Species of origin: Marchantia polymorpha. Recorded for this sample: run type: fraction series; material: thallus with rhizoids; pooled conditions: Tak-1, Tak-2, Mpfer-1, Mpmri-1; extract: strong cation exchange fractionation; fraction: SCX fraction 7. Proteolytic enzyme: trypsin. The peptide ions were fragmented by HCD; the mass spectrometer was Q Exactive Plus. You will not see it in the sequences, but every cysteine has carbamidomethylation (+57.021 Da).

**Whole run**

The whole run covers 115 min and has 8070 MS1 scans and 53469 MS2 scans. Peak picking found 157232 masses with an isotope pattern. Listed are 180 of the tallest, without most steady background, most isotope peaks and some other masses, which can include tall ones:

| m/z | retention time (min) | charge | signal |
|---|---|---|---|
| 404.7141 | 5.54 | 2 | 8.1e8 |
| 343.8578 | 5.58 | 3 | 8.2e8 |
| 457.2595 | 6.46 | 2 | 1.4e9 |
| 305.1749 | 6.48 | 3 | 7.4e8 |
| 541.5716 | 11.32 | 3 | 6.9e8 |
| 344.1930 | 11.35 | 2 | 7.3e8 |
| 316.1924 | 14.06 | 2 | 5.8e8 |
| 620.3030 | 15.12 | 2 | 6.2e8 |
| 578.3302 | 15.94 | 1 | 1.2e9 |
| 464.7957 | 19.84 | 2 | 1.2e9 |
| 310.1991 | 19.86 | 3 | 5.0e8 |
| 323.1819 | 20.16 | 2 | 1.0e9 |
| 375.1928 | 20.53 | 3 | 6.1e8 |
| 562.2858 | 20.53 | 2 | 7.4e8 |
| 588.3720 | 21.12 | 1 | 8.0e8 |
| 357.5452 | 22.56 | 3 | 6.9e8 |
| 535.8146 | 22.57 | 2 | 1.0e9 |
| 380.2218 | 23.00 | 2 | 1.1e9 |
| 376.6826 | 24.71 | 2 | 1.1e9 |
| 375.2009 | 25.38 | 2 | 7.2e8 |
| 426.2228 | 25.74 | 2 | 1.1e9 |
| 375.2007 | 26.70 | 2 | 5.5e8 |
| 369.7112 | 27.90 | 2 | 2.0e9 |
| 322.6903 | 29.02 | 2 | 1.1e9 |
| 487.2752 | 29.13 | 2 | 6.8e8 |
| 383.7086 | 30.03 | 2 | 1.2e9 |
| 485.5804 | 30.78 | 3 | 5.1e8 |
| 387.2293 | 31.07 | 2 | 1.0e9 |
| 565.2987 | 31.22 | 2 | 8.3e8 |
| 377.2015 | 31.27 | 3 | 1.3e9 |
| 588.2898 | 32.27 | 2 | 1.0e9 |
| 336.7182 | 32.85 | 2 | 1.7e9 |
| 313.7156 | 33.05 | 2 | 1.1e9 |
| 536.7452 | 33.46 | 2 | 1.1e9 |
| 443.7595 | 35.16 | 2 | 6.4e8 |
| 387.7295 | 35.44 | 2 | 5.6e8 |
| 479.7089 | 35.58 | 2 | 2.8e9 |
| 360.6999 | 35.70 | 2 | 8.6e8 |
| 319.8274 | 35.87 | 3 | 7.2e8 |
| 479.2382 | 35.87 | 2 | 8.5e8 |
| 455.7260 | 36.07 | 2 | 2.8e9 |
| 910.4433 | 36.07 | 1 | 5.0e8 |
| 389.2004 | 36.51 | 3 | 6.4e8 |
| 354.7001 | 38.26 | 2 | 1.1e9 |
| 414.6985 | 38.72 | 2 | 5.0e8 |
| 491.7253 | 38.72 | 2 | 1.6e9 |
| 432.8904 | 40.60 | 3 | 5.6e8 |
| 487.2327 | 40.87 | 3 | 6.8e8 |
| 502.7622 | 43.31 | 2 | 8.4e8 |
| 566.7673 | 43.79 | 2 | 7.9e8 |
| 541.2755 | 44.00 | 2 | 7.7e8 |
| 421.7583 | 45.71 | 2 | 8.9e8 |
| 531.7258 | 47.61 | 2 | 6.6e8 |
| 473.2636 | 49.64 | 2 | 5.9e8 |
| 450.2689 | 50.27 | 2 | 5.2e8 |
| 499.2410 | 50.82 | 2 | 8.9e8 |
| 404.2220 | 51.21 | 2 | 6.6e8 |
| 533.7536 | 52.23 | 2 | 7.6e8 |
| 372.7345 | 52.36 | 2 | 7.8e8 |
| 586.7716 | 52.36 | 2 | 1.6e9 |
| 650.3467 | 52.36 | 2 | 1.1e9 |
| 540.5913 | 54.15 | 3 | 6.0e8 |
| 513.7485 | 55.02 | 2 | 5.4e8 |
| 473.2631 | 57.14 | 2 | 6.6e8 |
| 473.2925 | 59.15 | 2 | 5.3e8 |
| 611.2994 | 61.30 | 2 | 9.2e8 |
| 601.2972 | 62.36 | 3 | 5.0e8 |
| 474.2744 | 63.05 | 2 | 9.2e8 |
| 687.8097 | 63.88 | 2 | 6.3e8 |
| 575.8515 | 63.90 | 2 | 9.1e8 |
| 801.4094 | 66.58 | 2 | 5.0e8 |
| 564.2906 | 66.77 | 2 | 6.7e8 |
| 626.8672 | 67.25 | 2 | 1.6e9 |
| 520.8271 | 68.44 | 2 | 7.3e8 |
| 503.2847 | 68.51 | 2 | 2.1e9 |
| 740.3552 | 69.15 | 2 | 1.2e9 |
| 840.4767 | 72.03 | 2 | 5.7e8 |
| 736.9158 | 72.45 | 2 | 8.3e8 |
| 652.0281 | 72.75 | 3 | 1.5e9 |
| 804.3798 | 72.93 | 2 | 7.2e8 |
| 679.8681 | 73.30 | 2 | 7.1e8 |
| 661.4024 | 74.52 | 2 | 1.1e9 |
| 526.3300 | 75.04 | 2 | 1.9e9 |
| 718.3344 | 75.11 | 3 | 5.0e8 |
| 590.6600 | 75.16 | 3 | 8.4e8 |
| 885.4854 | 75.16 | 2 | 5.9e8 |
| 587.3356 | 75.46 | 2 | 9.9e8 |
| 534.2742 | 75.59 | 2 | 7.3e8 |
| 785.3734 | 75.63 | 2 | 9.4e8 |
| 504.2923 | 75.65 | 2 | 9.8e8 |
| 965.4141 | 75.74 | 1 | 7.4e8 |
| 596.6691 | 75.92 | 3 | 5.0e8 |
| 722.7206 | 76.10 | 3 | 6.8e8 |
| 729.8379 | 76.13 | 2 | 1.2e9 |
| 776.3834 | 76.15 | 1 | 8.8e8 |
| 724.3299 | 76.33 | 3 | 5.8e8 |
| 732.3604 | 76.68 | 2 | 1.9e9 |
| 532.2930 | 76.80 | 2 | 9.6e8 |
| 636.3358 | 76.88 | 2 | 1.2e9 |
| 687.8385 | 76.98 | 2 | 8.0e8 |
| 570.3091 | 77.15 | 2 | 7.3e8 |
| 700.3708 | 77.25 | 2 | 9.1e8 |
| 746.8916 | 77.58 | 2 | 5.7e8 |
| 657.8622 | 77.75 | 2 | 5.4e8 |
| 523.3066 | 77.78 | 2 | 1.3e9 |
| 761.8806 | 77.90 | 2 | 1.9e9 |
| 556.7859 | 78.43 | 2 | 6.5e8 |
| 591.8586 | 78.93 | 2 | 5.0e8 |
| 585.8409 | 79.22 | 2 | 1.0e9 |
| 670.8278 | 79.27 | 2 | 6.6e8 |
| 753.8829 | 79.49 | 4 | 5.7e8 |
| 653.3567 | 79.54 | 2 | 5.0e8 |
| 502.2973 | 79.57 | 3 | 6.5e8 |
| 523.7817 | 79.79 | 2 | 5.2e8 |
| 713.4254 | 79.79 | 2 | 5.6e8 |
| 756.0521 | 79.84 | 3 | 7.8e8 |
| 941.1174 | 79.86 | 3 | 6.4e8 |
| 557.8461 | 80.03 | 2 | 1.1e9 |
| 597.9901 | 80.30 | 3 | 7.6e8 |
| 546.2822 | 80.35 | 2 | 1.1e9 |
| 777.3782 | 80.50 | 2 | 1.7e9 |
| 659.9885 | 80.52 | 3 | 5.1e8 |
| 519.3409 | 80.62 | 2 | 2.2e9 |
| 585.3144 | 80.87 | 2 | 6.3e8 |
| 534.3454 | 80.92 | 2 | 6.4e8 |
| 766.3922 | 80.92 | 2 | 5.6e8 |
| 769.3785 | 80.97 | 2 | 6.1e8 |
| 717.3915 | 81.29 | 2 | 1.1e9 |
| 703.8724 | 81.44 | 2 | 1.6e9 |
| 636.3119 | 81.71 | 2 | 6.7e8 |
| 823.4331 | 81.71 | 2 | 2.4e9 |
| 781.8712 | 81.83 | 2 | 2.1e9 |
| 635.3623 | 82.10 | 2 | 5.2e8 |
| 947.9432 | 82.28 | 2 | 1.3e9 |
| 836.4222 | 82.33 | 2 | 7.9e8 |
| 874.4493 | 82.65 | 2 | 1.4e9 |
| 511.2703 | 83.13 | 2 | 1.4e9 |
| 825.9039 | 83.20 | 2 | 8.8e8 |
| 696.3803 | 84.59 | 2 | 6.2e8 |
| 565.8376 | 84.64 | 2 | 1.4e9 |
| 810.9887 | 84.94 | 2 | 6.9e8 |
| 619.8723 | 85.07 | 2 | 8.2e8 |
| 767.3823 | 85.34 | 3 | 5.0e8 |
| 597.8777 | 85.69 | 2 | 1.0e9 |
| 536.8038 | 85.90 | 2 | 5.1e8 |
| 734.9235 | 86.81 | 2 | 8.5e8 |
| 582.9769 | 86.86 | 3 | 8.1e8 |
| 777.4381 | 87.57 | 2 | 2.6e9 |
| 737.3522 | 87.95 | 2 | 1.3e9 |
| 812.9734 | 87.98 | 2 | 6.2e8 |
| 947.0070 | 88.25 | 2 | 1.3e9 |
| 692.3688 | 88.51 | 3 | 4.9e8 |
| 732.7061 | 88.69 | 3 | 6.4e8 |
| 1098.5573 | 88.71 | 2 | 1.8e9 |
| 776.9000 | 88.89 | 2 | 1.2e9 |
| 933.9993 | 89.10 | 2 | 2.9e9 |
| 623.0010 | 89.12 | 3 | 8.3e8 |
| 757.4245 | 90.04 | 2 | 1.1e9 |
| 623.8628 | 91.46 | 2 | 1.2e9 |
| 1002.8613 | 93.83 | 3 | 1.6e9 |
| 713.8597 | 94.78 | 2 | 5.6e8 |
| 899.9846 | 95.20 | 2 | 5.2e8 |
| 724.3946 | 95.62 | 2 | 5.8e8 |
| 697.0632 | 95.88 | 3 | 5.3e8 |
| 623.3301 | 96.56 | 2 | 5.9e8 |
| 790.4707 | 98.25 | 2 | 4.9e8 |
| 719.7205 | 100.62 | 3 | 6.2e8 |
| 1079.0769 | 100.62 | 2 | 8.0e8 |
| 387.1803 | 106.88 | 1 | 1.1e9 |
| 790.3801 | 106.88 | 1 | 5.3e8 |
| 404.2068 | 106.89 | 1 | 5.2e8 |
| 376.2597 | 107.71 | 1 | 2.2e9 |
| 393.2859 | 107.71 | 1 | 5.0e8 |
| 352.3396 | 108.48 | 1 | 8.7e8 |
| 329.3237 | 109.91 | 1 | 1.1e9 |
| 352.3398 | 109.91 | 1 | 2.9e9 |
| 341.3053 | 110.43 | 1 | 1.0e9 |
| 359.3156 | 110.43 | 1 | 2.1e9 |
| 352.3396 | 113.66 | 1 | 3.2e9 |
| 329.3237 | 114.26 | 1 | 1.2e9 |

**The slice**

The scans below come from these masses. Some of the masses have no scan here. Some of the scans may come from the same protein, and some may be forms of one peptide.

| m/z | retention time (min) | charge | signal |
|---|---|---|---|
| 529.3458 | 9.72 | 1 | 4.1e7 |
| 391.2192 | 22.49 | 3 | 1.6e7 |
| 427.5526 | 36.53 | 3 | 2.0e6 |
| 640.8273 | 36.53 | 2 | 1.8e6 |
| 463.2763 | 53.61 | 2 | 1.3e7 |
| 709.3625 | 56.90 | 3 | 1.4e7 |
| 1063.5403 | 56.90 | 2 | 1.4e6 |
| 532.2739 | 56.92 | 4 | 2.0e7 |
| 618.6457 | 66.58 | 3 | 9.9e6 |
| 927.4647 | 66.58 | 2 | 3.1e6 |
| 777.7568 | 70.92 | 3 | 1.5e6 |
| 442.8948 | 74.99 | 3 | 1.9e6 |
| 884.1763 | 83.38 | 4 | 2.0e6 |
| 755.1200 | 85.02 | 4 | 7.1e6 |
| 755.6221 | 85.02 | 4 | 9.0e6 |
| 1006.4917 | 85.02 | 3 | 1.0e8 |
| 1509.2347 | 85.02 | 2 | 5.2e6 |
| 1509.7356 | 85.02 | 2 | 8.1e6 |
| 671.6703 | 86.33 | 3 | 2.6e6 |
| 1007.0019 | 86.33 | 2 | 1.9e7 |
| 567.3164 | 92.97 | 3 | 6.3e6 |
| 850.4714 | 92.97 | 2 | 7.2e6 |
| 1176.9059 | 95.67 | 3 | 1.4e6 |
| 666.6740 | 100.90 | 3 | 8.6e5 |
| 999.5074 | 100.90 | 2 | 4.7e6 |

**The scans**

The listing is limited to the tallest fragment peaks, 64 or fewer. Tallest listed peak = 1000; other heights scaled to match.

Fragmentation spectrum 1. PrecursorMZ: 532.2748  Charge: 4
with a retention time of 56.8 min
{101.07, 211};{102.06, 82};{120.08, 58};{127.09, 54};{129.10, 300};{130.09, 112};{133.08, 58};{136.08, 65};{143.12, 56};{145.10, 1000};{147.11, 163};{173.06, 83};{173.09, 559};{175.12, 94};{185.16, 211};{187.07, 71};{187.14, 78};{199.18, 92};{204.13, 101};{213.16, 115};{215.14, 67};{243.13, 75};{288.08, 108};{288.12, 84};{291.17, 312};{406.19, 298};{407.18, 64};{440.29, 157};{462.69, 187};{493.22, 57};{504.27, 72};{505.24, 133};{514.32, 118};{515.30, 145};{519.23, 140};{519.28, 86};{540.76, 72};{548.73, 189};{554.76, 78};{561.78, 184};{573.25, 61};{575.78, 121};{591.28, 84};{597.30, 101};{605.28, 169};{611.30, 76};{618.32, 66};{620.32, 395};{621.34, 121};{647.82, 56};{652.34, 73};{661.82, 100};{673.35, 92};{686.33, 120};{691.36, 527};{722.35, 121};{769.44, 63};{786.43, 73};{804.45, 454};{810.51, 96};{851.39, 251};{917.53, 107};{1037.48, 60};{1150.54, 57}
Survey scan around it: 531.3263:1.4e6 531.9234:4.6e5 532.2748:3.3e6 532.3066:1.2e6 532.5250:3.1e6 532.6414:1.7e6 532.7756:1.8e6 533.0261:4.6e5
Peaks accounted for:
147.11 → y1
204.13 → y2
291.17 → y3
406.19 → y4
519.28 → y5
620.32 → y6
691.36 → y7
804.45 → y8
917.53 → y9
769.44 → y15^2
173.09 → b2
288.12 → b3
548.73 → b11^2
605.28 → b12^2
661.82 → b13^2
129.10 → y1-H2O
130.09 → y1-NH3
673.35 → y7-H2O
786.43 → y8-H2O
145.10 → a2
173.06 → DG internal
187.07 → AD internal
187.14 → TI-CO internal
215.14 → TI internal
288.08 → DGD internal
101.07 → imm(Q)
102.06 → imm(E)
Best candidate: TADGDEGGKHQLIIATIDSGK
Est. probability: 99%
Apparently also in the isolation window: KEEDALVEIKPPVK (3+, m/z 532.31): y4 440.29, b5 573.25, b6 686.33, y7 810.51

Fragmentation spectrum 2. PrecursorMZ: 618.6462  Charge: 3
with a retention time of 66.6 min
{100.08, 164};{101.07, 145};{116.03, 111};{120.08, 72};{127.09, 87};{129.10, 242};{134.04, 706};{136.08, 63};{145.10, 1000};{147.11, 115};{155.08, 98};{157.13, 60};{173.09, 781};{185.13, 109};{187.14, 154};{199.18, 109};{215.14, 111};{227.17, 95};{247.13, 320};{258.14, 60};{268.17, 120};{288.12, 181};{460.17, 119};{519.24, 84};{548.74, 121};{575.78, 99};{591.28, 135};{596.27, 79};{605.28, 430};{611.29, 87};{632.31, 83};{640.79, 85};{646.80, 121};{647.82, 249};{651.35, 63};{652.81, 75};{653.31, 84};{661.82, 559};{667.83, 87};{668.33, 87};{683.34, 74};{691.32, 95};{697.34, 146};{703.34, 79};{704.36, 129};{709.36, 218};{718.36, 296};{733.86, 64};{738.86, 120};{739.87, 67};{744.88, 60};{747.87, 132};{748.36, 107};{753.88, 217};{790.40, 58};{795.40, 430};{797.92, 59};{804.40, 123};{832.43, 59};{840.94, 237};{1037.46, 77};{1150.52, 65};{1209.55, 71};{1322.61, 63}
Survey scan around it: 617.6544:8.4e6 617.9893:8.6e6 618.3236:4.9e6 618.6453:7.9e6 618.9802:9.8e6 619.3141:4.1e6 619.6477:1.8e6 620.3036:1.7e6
Against scan 1, the neutral mass is about 272.15 Da lighter. Recurring here: that scan's b2, b3, b11^2, b12^2 and b13^2. Moved by the same mass: scan 1's y4 to 134.04 (y1 here), y5 to 247.13 (y2 here).
Peaks accounted for:
134.04 → y1
247.13 → y2
173.09 → b2
288.12 → b3
460.17 → b5
548.74 → b11^2
1209.55 → b12
605.28 → b12^2
661.82 → b13^2
718.36 → b14^2
753.88 → b15^2
804.40 → b16^2
116.03 → y1-H2O
155.08 → b2-H2O
596.27 → b12-H2O^2
652.81 → b13-H2O^2
653.31 → b13-NH3^2
709.36 → b14-H2O^2
744.88 → b15-H2O^2
795.40 → b16-H2O^2
145.10 → a2
157.13 → IA-CO internal
185.13 → IA internal
187.14 → TI-CO internal
199.18 → LI-CO internal
215.14 → TI internal
227.17 → LI internal
101.07 → imm(Q)
Best candidate: TADGDEGGKHQLIIATID
Est. probability: 99%

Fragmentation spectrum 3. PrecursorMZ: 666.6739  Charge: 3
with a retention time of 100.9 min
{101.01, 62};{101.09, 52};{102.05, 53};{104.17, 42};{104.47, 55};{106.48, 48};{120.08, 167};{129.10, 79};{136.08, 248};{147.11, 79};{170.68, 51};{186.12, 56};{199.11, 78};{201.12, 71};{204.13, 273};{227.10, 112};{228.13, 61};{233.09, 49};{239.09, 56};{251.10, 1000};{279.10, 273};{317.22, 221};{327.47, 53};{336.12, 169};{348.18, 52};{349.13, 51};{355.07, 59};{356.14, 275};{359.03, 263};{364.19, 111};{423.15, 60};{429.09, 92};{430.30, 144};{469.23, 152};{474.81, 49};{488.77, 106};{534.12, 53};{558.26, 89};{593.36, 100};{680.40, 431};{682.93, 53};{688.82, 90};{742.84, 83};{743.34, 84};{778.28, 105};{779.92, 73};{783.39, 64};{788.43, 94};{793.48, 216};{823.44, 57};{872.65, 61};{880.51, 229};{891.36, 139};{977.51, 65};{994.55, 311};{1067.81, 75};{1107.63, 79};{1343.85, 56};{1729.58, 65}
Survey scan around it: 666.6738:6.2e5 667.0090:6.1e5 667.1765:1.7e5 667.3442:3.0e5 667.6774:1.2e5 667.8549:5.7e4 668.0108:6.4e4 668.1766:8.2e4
Peaks accounted for:
147.11 → y1
204.13 → y2
317.22 → y3
430.30 → y4
593.36 → y5
680.40 → y6
793.48 → y7
880.51 → y8
994.55 → y9
1107.63 → y10
788.43 → y14^2
279.10 → b2
336.12 → b3
423.15 → b4
778.28 → b7
891.36 → b8
129.10 → y1-H2O
186.12 → y2-H2O
488.77 → y9-H2O^2
779.92 → y14-NH3^2
823.44 → y15-NH3^2
251.10 → a2
199.11 → PE-CO internal
201.12 → SL internal
227.10 → PE internal
228.13 → LN internal
356.14 → PEE internal
364.19 → LSY internal
469.23 → PEEL internal
102.05 → imm(E)
136.08 → imm(Y)
Best candidate: DYGSPEELLNSLSYLLGK
Est. probability: 99%

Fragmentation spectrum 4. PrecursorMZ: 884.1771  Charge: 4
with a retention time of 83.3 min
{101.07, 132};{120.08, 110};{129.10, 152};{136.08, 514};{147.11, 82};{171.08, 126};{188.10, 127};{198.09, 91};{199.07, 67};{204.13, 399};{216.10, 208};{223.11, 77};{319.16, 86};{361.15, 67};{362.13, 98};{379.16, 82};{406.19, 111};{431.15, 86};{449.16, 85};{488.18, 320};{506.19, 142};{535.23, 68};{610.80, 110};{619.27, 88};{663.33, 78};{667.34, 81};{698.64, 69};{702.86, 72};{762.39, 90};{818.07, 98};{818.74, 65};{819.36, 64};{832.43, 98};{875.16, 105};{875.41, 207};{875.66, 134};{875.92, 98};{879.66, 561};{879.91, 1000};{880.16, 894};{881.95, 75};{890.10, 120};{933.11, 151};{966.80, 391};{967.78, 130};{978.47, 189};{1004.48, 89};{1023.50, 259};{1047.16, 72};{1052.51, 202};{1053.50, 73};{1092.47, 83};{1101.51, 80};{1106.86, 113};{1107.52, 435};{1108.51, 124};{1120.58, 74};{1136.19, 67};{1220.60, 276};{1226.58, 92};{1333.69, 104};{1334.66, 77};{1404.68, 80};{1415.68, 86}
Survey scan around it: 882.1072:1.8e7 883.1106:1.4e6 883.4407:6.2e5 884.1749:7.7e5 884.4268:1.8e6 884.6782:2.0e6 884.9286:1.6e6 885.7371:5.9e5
Peaks accounted for:
147.11 → y1
204.13 → y2
319.16 → y3
406.19 → y4
535.23 → y5
663.33 → y6
762.39 → y7
978.47 → y9
1107.52 → y10
1220.60 → y11
610.80 → y11^2
1333.69 → y12
667.34 → y12^2
702.86 → y13^2
832.43 → y16^2
881.95 → y17^2
818.07 → y24^3
1334.66 → y26^2
890.10 → y26^3
933.11 → y27^3
966.80 → y28^3
1004.48 → y29^3
1023.50 → y30^3
1052.51 → y31^3
1106.86 → y32^3
216.10 → b2
379.16 → b3
129.10 → y1-H2O
198.09 → b2-H2O
199.07 → b2-NH3
361.15 → b3-H2O
362.13 → b3-NH3
449.16 → b4-NH3
506.19 → b5-NH3
619.27 → b6-NH3
1092.47 → b22-NH3^2
101.07 → a1
188.10 → a2
879.66 → precursor-H2O^4
879.91 → precursor-NH3^4
120.08 → imm(F)
136.08 → imm(Y)
880.16 → precursor-NH3^4 13C
Best candidate: QSYSGLTESEGGFKDNAVSTAAILESEVKESN(+0.98)GK
Est. probability: 99%

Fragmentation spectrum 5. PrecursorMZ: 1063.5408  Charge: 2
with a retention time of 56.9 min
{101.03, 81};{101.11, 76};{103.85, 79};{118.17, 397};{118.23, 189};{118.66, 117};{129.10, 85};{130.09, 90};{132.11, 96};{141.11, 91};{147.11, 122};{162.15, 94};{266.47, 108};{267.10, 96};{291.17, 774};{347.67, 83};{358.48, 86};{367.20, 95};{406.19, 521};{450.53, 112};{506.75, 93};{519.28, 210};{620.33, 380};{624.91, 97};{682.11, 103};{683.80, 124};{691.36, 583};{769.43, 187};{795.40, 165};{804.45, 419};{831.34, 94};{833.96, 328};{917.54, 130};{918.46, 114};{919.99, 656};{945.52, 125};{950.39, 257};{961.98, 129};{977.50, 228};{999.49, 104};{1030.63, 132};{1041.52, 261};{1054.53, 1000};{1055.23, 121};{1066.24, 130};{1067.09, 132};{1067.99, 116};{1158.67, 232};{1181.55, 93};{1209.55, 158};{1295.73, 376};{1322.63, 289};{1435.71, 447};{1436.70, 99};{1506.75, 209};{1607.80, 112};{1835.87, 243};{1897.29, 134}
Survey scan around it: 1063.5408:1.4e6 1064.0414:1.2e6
Same neutral mass as scan 1, in a different charge state and at about the same time. Shared peaks include scan 1's y3, y4, y5, y6, y7, y8, y9 and y15^2.
Peaks accounted for:
147.11 → y1
291.17 → y3
406.19 → y4
519.28 → y5
620.33 → y6
691.36 → y7
804.45 → y8
917.54 → y9
1030.63 → y10
1158.67 → y11
1295.73 → y12
769.43 → y15^2
833.96 → y16^2
919.99 → y18^2
977.50 → y19^2
831.34 → b9
1209.55 → b12
1322.63 → b13
1435.71 → b14
1506.75 → b15
1607.80 → b16
918.46 → b18^2
961.98 → b19^2
129.10 → y1-H2O
130.09 → y1-NH3
950.39 → b10-H2O
795.40 → b16-H2O^2
1181.55 → a12
1054.53 → precursor-H2O^2
Best candidate: TADGDEGGKHQLIIATIDSGK
Est. probability: 99%

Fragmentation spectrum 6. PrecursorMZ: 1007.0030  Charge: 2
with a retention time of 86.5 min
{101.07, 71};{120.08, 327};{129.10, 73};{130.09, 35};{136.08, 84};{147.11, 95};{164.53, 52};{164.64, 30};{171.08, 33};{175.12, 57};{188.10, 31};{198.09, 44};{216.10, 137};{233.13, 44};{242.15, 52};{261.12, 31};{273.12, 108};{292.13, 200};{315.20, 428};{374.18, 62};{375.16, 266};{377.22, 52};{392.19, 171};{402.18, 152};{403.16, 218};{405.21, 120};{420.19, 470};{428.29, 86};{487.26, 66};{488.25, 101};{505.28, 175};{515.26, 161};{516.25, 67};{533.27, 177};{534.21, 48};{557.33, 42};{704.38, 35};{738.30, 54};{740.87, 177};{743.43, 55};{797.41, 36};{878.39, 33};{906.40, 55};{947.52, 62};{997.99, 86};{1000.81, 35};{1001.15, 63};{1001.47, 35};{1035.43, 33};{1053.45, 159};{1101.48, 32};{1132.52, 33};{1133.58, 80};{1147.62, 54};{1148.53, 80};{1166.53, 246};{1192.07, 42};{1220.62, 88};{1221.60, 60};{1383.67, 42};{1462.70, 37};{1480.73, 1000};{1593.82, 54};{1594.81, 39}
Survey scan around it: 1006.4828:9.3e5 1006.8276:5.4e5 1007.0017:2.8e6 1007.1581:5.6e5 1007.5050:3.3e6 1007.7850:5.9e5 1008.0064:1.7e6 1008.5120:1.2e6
Peaks accounted for:
147.11 → y1
315.20 → y3
428.29 → y4
557.33 → y5
743.43 → y7
947.52 → y9
1133.58 → y11
1220.62 → y12
1383.67 → y13
1480.73 → y14
740.87 → y14^2
1593.82 → y15
797.41 → y15^2
216.10 → b2
273.12 → b3
420.19 → b4
533.27 → b5
129.10 → y1-H2O
130.09 → y1-NH3
198.09 → b2-H2O
402.18 → b4-H2O
403.16 → b4-NH3
515.26 → b5-H2O
101.07 → a1
188.10 → a2
392.19 → a4
505.28 → a5
997.99 → precursor-H2O^2
233.13 → PY-CO internal
261.12 → PY internal
292.13 → SGF internal
405.21 → SGFI internal
120.08 → imm(F)
136.08 → imm(Y)
Best candidate: QSGFIPYSGEGFSVEIPAK
Est. probability: 99%

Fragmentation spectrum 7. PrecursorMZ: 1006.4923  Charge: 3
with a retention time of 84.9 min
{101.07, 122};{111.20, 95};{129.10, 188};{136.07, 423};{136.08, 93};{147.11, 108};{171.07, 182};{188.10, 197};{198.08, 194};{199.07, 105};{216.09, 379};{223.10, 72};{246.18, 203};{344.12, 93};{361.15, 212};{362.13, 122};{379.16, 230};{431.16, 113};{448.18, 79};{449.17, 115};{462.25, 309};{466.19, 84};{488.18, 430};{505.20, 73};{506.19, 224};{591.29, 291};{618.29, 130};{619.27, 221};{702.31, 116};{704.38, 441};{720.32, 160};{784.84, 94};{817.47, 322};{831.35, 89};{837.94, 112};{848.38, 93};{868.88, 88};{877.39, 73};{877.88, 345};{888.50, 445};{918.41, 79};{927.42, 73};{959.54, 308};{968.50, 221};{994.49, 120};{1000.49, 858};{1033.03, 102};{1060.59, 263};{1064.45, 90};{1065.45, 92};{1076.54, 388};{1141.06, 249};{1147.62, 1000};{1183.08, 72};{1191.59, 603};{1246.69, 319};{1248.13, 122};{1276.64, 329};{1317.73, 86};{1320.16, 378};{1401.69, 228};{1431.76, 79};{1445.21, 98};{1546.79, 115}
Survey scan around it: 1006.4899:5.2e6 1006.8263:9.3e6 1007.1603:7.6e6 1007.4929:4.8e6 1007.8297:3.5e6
Against scan 4, this peptide measures about 516.22 Da lighter. The peaks in common include that scan's b3. Shifted by that mass, divided by the ion's charge: that scan's y10 to 591.29 (y5 here), y11 to 704.38 (y6 here), y12 to 817.47 (y7 here), y26^2 to 1076.54 (y21^2 here).
Peaks accounted for:
462.25 → y4
591.29 → y5
704.38 → y6
817.47 → y7
888.50 → y8
959.54 → y9
1060.59 → y10
1147.62 → y11
1246.69 → y12
1317.73 → y13
1431.76 → y14
1546.79 → y15
837.94 → y16^2
968.50 → y19^2
1033.03 → y20^2
1076.54 → y21^2
1141.06 → y22^2
1191.59 → y23^2
1248.13 → y24^2
1276.64 → y25^2
1320.16 → y26^2
1401.69 → y27^2
1445.21 → y28^2
379.16 → b3
466.19 → b4
1183.08 → y23-NH3^2
361.15 → b3-H2O
362.13 → b3-NH3
448.18 → b4-H2O
449.17 → b4-NH3
505.20 → b5-H2O
506.19 → b5-NH3
618.29 → b6-H2O
619.27 → b6-NH3
720.32 → b7-NH3
848.38 → b8-H2O
1064.45 → b10-H2O
784.84 → b15-H2O^2
877.39 → b17-H2O^2
877.88 → b17-NH3^2
927.42 → b18-NH3^2
1000.49 → precursor-H2O^3
1065.45 → b10-H2O 13C
Best candidate: QSYSGLTESEGGFKDNAVSTAAILESEVK
Est. probability: 99%

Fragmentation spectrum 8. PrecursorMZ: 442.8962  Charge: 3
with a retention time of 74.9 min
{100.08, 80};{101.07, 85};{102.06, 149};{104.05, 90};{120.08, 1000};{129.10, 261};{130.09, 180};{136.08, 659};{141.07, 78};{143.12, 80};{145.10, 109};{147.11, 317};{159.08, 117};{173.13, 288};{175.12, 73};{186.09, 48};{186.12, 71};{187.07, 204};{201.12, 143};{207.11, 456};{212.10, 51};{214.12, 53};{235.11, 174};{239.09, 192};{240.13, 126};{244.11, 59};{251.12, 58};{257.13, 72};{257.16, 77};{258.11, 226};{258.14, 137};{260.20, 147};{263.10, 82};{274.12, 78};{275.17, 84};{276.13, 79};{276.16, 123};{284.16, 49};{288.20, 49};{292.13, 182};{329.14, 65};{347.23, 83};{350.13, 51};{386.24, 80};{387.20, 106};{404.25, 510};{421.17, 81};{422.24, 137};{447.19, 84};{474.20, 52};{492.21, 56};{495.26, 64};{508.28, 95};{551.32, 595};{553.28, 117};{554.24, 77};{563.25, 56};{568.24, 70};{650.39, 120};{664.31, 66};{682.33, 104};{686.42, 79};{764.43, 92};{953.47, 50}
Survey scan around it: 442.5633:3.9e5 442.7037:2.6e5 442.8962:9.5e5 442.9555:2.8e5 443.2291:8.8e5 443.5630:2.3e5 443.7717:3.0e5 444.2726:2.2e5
Peaks accounted for:
147.11 → y1
260.20 → y2
347.23 → y3
404.25 → y4
551.32 → y5
276.16 → y5^2
650.39 → y6
764.43 → y7
235.11 → b2
292.13 → b3
421.17 → b4
492.21 → b5
563.25 → b6
129.10 → y1-H2O
130.09 → y1-NH3
386.24 → y4-H2O
274.12 → b3-H2O
474.20 → b5-H2O
207.11 → a2
159.08 → GE-CO internal
173.13 → SL-CO internal
186.09 → AN internal
186.12 → NV-CO internal
187.07 → GE internal
201.12 → SL internal
214.12 → NV internal
240.13 → GSL-H2O internal
257.13 → AAN internal
258.11 → GEA internal
258.14 → GSL internal
329.14 → GEAA internal
350.13 → YGE internal
102.06 → imm(E)
120.08 → imm(F)
136.08 → imm(Y)
Best candidate: AYGEAANVFGSLK
Est. probability: 99%

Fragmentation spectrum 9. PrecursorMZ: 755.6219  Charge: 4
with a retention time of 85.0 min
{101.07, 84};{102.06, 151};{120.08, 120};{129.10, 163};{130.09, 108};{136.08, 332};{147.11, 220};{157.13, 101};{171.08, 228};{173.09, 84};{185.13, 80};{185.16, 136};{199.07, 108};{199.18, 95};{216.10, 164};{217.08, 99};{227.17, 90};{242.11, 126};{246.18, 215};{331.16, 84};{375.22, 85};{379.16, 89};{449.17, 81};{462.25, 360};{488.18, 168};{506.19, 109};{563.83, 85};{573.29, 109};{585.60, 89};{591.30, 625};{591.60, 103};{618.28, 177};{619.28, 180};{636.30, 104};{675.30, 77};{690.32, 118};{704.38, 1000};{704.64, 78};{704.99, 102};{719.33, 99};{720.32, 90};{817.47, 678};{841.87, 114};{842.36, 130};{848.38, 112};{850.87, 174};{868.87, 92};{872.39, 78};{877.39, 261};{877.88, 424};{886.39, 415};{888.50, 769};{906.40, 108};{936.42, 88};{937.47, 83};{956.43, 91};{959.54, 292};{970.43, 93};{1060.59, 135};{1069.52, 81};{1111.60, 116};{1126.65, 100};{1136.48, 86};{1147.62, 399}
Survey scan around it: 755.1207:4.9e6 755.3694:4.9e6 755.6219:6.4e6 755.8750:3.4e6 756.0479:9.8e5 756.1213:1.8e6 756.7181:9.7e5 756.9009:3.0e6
Peaks accounted for:
147.11 → y1
246.18 → y2
375.22 → y3
462.25 → y4
591.30 → y5
704.38 → y6
817.47 → y7
888.50 → y8
959.54 → y9
1060.59 → y10
1147.62 → y11
216.10 → b2
379.16 → b3
636.30 → b6
850.87 → b16^2
886.39 → b17^2
129.10 → y1-H2O
130.09 → y1-NH3
573.29 → y5-H2O
199.07 → b2-NH3
449.17 → b4-NH3
506.19 → b5-NH3
618.28 → b6-H2O
619.28 → b6-NH3
719.33 → b7-H2O
720.32 → b7-NH3
848.38 → b8-H2O
841.87 → b16-H2O^2
842.36 → b16-NH3^2
877.39 → b17-H2O^2
877.88 → b17-NH3^2
970.43 → b19-H2O^2
101.07 → a1
157.13 → AI-CO internal
173.09 → TA internal
185.13 → AI internal
199.18 → IL-CO internal
217.08 → ES internal
227.17 → IL internal
331.16 → STAA internal
102.06 → imm(E)
120.08 → imm(F)
136.08 → imm(Y)
Best candidate: QSYSGLTESEGGFKDNAVSTAAILESEVK isolated at M+2
Est. probability: 99%

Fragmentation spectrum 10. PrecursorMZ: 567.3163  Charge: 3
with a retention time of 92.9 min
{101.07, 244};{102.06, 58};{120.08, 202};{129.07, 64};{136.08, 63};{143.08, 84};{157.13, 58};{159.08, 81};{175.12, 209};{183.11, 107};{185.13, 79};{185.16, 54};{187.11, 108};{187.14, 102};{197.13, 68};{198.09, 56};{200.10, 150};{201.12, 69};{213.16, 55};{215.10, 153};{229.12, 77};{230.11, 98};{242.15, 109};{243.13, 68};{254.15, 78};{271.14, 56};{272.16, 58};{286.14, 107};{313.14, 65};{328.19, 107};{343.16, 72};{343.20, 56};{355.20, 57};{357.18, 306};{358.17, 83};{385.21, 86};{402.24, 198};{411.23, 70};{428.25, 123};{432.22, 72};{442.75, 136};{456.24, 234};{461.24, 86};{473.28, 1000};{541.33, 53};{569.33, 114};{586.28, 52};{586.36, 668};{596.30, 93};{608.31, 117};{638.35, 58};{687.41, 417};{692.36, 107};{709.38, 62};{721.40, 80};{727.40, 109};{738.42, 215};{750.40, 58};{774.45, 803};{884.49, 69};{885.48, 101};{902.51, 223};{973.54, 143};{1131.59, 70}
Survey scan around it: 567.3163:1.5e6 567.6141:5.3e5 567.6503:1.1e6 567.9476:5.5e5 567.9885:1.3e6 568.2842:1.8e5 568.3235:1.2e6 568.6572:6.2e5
Peaks accounted for:
175.12 → y1
402.24 → y3
473.28 → y4
586.36 → y5
687.41 → y6
774.45 → y7
902.51 → y8
973.54 → y9
129.07 → b2
242.15 → b3
357.18 → b4
456.24 → b5
569.33 → b6
727.40 → b8
884.49 → y8-H2O
885.48 → y8-NH3
442.75 → y8-H2O^2
638.35 → b7-H2O
709.38 → b8-H2O
101.07 → a2
428.25 → a5
541.33 → a6
143.08 → AA internal
157.13 → IA-CO internal
159.08 → SA internal
183.11 → LS-H2O internal
185.13 → IA internal
185.16 → VL-CO internal
187.11 → DV-CO internal
200.10 → AQ internal
201.12 → LS internal
213.16 → VL internal
215.10 → DV internal
229.12 → ID internal
230.11 → SAA internal
254.15 → LSA-H2O internal
271.14 → AAQ internal
272.16 → LSA internal
286.14 → GID internal
328.19 → IDV internal
343.20 → LSAA internal
358.17 → SAAQ internal
Best candidate: AGIDVLSAAQSTIANLR
Est. probability: 99%

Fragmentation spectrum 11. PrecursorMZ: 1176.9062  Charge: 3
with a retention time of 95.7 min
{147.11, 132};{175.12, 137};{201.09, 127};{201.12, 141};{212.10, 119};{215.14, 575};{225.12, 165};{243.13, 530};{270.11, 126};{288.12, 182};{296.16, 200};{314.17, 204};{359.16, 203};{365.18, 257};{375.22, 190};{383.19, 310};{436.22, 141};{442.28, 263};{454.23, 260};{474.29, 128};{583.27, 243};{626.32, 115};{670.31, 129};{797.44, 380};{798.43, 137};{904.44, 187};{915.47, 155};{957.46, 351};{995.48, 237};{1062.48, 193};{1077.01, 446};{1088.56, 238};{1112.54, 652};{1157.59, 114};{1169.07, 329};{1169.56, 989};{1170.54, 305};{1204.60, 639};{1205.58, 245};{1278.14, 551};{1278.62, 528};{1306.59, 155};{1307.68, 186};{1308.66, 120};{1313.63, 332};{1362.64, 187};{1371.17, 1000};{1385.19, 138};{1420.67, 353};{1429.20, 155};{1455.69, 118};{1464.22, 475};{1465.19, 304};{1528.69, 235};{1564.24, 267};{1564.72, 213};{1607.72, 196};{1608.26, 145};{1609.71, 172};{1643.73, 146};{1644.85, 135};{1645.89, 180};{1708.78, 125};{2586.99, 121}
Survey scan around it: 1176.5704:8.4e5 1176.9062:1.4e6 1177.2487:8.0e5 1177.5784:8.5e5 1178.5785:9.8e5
Peaks accounted for:
147.11 → y1
375.22 → y3
474.29 → y4
797.44 → y7
957.46 → y8
1169.56 → y10
1306.59 → y11
1420.67 → y12
995.48 → y17^2
1077.01 → y18^2
1112.54 → y19^2
1169.07 → y20^2
1204.60 → y21^2
1278.14 → y22^2
1313.63 → y23^2
1371.17 → y24^2
1464.22 → y26^2
1564.24 → y28^2
243.13 → b2
314.17 → b3
1362.64 → y24-NH3^2
1455.69 → y26-NH3^2
225.12 → b2-H2O
296.16 → b3-H2O
383.19 → b4-H2O
454.23 → b5-H2O
583.27 → b6-H2O
670.31 → b7-H2O
215.14 → a2
201.09 → AE internal
270.11 → SAE-H2O internal
288.12 → SAE internal
359.16 → ASAE internal
Best candidate: ELASAESVDAFALAYTNLLQNHPDCPPEVVEK isolated at M+1
Est. probability: 99%

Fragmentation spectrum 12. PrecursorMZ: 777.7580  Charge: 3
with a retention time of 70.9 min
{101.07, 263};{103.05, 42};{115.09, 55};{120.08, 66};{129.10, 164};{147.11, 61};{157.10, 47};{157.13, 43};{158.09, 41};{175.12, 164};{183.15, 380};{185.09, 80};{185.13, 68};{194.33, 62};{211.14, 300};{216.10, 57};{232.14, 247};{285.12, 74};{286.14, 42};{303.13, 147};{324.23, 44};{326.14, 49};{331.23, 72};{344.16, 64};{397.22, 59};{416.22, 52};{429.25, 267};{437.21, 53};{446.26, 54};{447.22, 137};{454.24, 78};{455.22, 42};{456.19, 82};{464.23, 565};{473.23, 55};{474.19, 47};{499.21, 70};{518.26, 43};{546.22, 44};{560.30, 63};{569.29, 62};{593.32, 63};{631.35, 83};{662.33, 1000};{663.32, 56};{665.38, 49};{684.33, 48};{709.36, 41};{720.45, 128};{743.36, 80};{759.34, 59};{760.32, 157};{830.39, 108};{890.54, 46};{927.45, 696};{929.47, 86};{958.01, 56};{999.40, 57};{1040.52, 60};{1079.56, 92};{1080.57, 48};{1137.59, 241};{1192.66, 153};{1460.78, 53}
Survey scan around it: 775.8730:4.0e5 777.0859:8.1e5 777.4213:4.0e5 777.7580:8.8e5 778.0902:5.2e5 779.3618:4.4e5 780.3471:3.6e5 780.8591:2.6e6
Peaks accounted for:
147.11 → y1
429.25 → y4
743.36 → y7
830.39 → y8
927.45 → y9
464.23 → y9^2
1040.52 → y10
1137.59 → y11
569.29 → y11^2
1460.78 → y14
303.13 → b3
416.22 → b4
473.23 → b5
684.33 → b7
1079.56 → b11
1192.66 → b12
129.10 → y1-H2O
560.30 → y11-H2O^2
285.12 → b3-H2O
455.22 → b5-H2O
324.23 → PLI internal
326.14 → GPNG internal
397.22 → PNGK internal
499.21 → PSGEQ internal
101.07 → imm(Q)
Best candidate: SSQLGPNGKPLIPLPSGEQPGQK isolated at M+2
Est. probability: 98%

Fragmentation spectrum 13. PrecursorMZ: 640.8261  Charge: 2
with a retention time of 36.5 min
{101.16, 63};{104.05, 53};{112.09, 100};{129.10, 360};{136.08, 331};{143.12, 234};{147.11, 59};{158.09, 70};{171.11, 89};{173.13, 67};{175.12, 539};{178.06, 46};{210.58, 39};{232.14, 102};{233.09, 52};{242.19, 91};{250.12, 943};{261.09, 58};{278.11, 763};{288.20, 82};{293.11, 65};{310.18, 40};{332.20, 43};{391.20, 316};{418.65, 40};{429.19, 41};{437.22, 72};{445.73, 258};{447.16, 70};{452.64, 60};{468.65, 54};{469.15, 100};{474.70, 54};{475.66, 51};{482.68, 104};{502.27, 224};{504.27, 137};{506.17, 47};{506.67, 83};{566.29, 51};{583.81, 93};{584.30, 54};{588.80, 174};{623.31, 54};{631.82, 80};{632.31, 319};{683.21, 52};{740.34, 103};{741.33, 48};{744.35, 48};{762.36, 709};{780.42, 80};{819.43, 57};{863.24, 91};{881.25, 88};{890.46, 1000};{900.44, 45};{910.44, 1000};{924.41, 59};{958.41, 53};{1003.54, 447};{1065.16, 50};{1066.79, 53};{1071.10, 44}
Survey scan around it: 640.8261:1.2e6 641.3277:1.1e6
Peaks accounted for:
175.12 → y1
504.27 → y4
762.36 → y6
890.46 → y7
445.73 → y7^2
1003.54 → y8
502.27 → y8^2
583.81 → y9^2
278.11 → b2
391.20 → b3
158.09 → y1-NH3
744.35 → y6-H2O
437.22 → y7-NH3^2
261.09 → b2-NH3
250.12 → a2
631.82 → precursor-H2O^2
632.31 → precursor-NH3^2
242.19 → IK internal
112.09 → imm(R-NH3)
136.08 → imm(Y)
Best candidate: NYIKEETLDR
Est. probability: 99%

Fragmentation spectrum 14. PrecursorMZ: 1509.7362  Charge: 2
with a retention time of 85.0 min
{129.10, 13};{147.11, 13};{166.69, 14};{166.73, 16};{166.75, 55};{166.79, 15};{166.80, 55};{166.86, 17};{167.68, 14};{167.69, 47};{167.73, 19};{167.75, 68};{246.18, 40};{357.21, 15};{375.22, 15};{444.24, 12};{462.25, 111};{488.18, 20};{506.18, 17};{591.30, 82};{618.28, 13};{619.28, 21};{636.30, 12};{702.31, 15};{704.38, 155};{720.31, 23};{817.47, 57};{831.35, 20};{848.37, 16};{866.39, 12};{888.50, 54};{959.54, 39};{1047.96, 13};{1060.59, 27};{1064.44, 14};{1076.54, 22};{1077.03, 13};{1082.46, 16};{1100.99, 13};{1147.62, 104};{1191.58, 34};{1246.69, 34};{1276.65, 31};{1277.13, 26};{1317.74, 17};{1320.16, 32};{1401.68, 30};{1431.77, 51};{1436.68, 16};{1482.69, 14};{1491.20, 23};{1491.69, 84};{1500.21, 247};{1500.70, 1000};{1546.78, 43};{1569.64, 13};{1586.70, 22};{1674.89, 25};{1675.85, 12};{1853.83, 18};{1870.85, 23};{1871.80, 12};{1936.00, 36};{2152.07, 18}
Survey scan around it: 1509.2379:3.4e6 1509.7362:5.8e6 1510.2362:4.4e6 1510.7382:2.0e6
Peaks accounted for:
147.11 → y1
246.18 → y2
375.22 → y3
462.25 → y4
591.30 → y5
704.38 → y6
817.47 → y7
888.50 → y8
959.54 → y9
1060.59 → y10
1147.62 → y11
1246.69 → y12
1431.77 → y14
1546.78 → y15
1674.89 → y16
1936.00 → y19
2152.07 → y21
1076.54 → y21^2
1191.58 → y23^2
1276.65 → y25^2
1320.16 → y26^2
1401.68 → y27^2
636.30 → b6
866.39 → b8
1082.46 → b10
1586.70 → b15
1870.85 → b18
1100.99 → b22^2
129.10 → y1-H2O
357.21 → y3-H2O
444.24 → y4-H2O
1436.68 → y28-NH3^2
618.28 → b6-H2O
720.31 → b7-NH3
848.37 → b8-H2O
1853.83 → b18-NH3
Best candidate: QSYSGLTESEGGFKDNAVSTAAILESEVK isolated at M+1
Est. probability: 99%

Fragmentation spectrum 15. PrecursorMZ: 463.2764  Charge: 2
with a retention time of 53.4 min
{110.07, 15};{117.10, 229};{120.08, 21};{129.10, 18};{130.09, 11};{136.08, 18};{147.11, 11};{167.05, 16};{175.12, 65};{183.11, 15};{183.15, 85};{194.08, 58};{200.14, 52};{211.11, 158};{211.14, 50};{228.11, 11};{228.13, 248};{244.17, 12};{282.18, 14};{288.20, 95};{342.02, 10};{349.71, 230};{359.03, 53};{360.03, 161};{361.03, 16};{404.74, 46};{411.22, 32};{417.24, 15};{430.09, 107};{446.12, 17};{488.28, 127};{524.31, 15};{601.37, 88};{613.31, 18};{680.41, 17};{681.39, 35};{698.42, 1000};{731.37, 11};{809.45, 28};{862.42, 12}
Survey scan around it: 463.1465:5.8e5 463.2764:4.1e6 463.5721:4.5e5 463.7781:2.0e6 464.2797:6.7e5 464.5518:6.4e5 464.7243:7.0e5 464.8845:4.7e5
Peaks accounted for:
175.12 → y1
288.20 → y2
417.24 → y3
488.28 → y4
601.37 → y5
698.42 → y6
349.71 → y6^2
228.13 → b2
680.41 → y6-H2O
681.39 → y6-NH3
809.45 → y7-NH3
404.74 → y7-H2O^2
211.11 → b2-NH3
200.14 → a2
183.15 → PL-CO internal
211.14 → PL internal
282.18 → PLA internal
411.22 → PLAE internal
524.31 → PLAEL internal
Best candidate: VQPLAELR
Est. probability: 99%

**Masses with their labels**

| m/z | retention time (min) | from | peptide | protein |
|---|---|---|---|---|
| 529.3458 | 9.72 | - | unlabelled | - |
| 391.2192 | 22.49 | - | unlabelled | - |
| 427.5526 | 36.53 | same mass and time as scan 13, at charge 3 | NYIKEETLDR | Exocyst complex component Sec6 (A0AAF6AS71) |
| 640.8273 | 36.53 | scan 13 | NYIKEETLDR | Exocyst complex component Sec6 (A0AAF6AS71) |
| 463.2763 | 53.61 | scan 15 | VQPLAELR | Exocyst complex component Sec6 (A0AAF6AS71) |
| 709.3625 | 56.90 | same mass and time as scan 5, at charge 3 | TADGDEGGKHQLIIATIDSGK | 23 kDa subunit of oxygen evolving system of photosystem II (A0A176W0G6) |
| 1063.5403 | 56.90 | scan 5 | TADGDEGGKHQLIIATIDSGK | 23 kDa subunit of oxygen evolving system of photosystem II (A0A176W0G6) |
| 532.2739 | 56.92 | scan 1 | TADGDEGGKHQLIIATIDSGK | 23 kDa subunit of oxygen evolving system of photosystem II (A0A176W0G6) |
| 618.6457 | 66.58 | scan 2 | TADGDEGGKHQLIIATID | 23 kDa subunit of oxygen evolving system of photosystem II (A0A176W0G6) |
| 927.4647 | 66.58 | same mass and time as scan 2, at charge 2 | TADGDEGGKHQLIIATID | 23 kDa subunit of oxygen evolving system of photosystem II (A0A176W0G6) |
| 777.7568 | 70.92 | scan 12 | SSQLGPNGKPLIPLPSGEQPGQK isolated at M+2 | Exocyst complex component Sec6 (A0AAF6AS71) |
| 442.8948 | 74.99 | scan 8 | AYGEAANVFGSLK | 23 kDa subunit of oxygen evolving system of photosystem II (A0A176W0G6) |
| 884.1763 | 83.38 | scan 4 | QSYSGLTESEGGFKDNAVSTAAILESEVKESN(+0.98)GK | 23 kDa subunit of oxygen evolving system of photosystem II (A0A176W0G6) |
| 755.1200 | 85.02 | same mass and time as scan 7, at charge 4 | QSYSGLTESEGGFKDNAVSTAAILESEVK | 23 kDa subunit of oxygen evolving system of photosystem II (A0A176W0G6) |
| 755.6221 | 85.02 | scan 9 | QSYSGLTESEGGFKDNAVSTAAILESEVK isolated at M+2 | 23 kDa subunit of oxygen evolving system of photosystem II (A0A176W0G6) |
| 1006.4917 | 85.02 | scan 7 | QSYSGLTESEGGFKDNAVSTAAILESEVK | 23 kDa subunit of oxygen evolving system of photosystem II (A0A176W0G6) |
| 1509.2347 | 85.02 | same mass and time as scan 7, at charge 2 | QSYSGLTESEGGFKDNAVSTAAILESEVK | 23 kDa subunit of oxygen evolving system of photosystem II (A0A176W0G6) |
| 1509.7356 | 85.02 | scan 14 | QSYSGLTESEGGFKDNAVSTAAILESEVK isolated at M+1 | 23 kDa subunit of oxygen evolving system of photosystem II (A0A176W0G6) |
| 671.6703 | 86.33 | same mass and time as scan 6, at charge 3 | QSGFIPYSGEGFSVEIPAK | 23 kDa subunit of oxygen evolving system of photosystem II (A0A176W0G6) |
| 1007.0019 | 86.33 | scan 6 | QSGFIPYSGEGFSVEIPAK | 23 kDa subunit of oxygen evolving system of photosystem II (A0A176W0G6) |
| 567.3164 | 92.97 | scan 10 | AGIDVLSAAQSTIANLR | Exocyst complex component Sec6 (A0AAF6AS71) |
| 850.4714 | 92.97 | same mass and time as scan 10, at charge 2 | AGIDVLSAAQSTIANLR | Exocyst complex component Sec6 (A0AAF6AS71) |
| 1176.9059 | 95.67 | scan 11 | ELASAESVDAFALAYTNLLQNHPDCPPEVVEK isolated at M+1 | Exocyst complex component Sec6 (A0AAF6AS71) |
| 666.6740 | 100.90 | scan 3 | DYGSPEELLNSLSYLLGK | 23 kDa subunit of oxygen evolving system of photosystem II (A0A176W0G6) |
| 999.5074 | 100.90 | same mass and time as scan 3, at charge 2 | DYGSPEELLNSLSYLLGK | 23 kDa subunit of oxygen evolving system of photosystem II (A0A176W0G6) |

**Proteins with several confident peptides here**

- Scans 1, 2, 3, 4, 5, 6, 7, 8, 9 and 14: 7 peptides of 23 kDa subunit of oxygen evolving system of photosystem II (AXG93_3817s1310, A0A176W0G6). These scans cover residues 87-99, 101-119, 159-210 and 221-241 of its 272 residues.
- Scans 10, 11, 12, 13 and 15: 5 peptides of Exocyst complex component Sec6 (Mp_1g20220, A0AAF6AS71). These scans cover residues 62-78, 249-271, 632-641 and 666-705 of its 763 residues.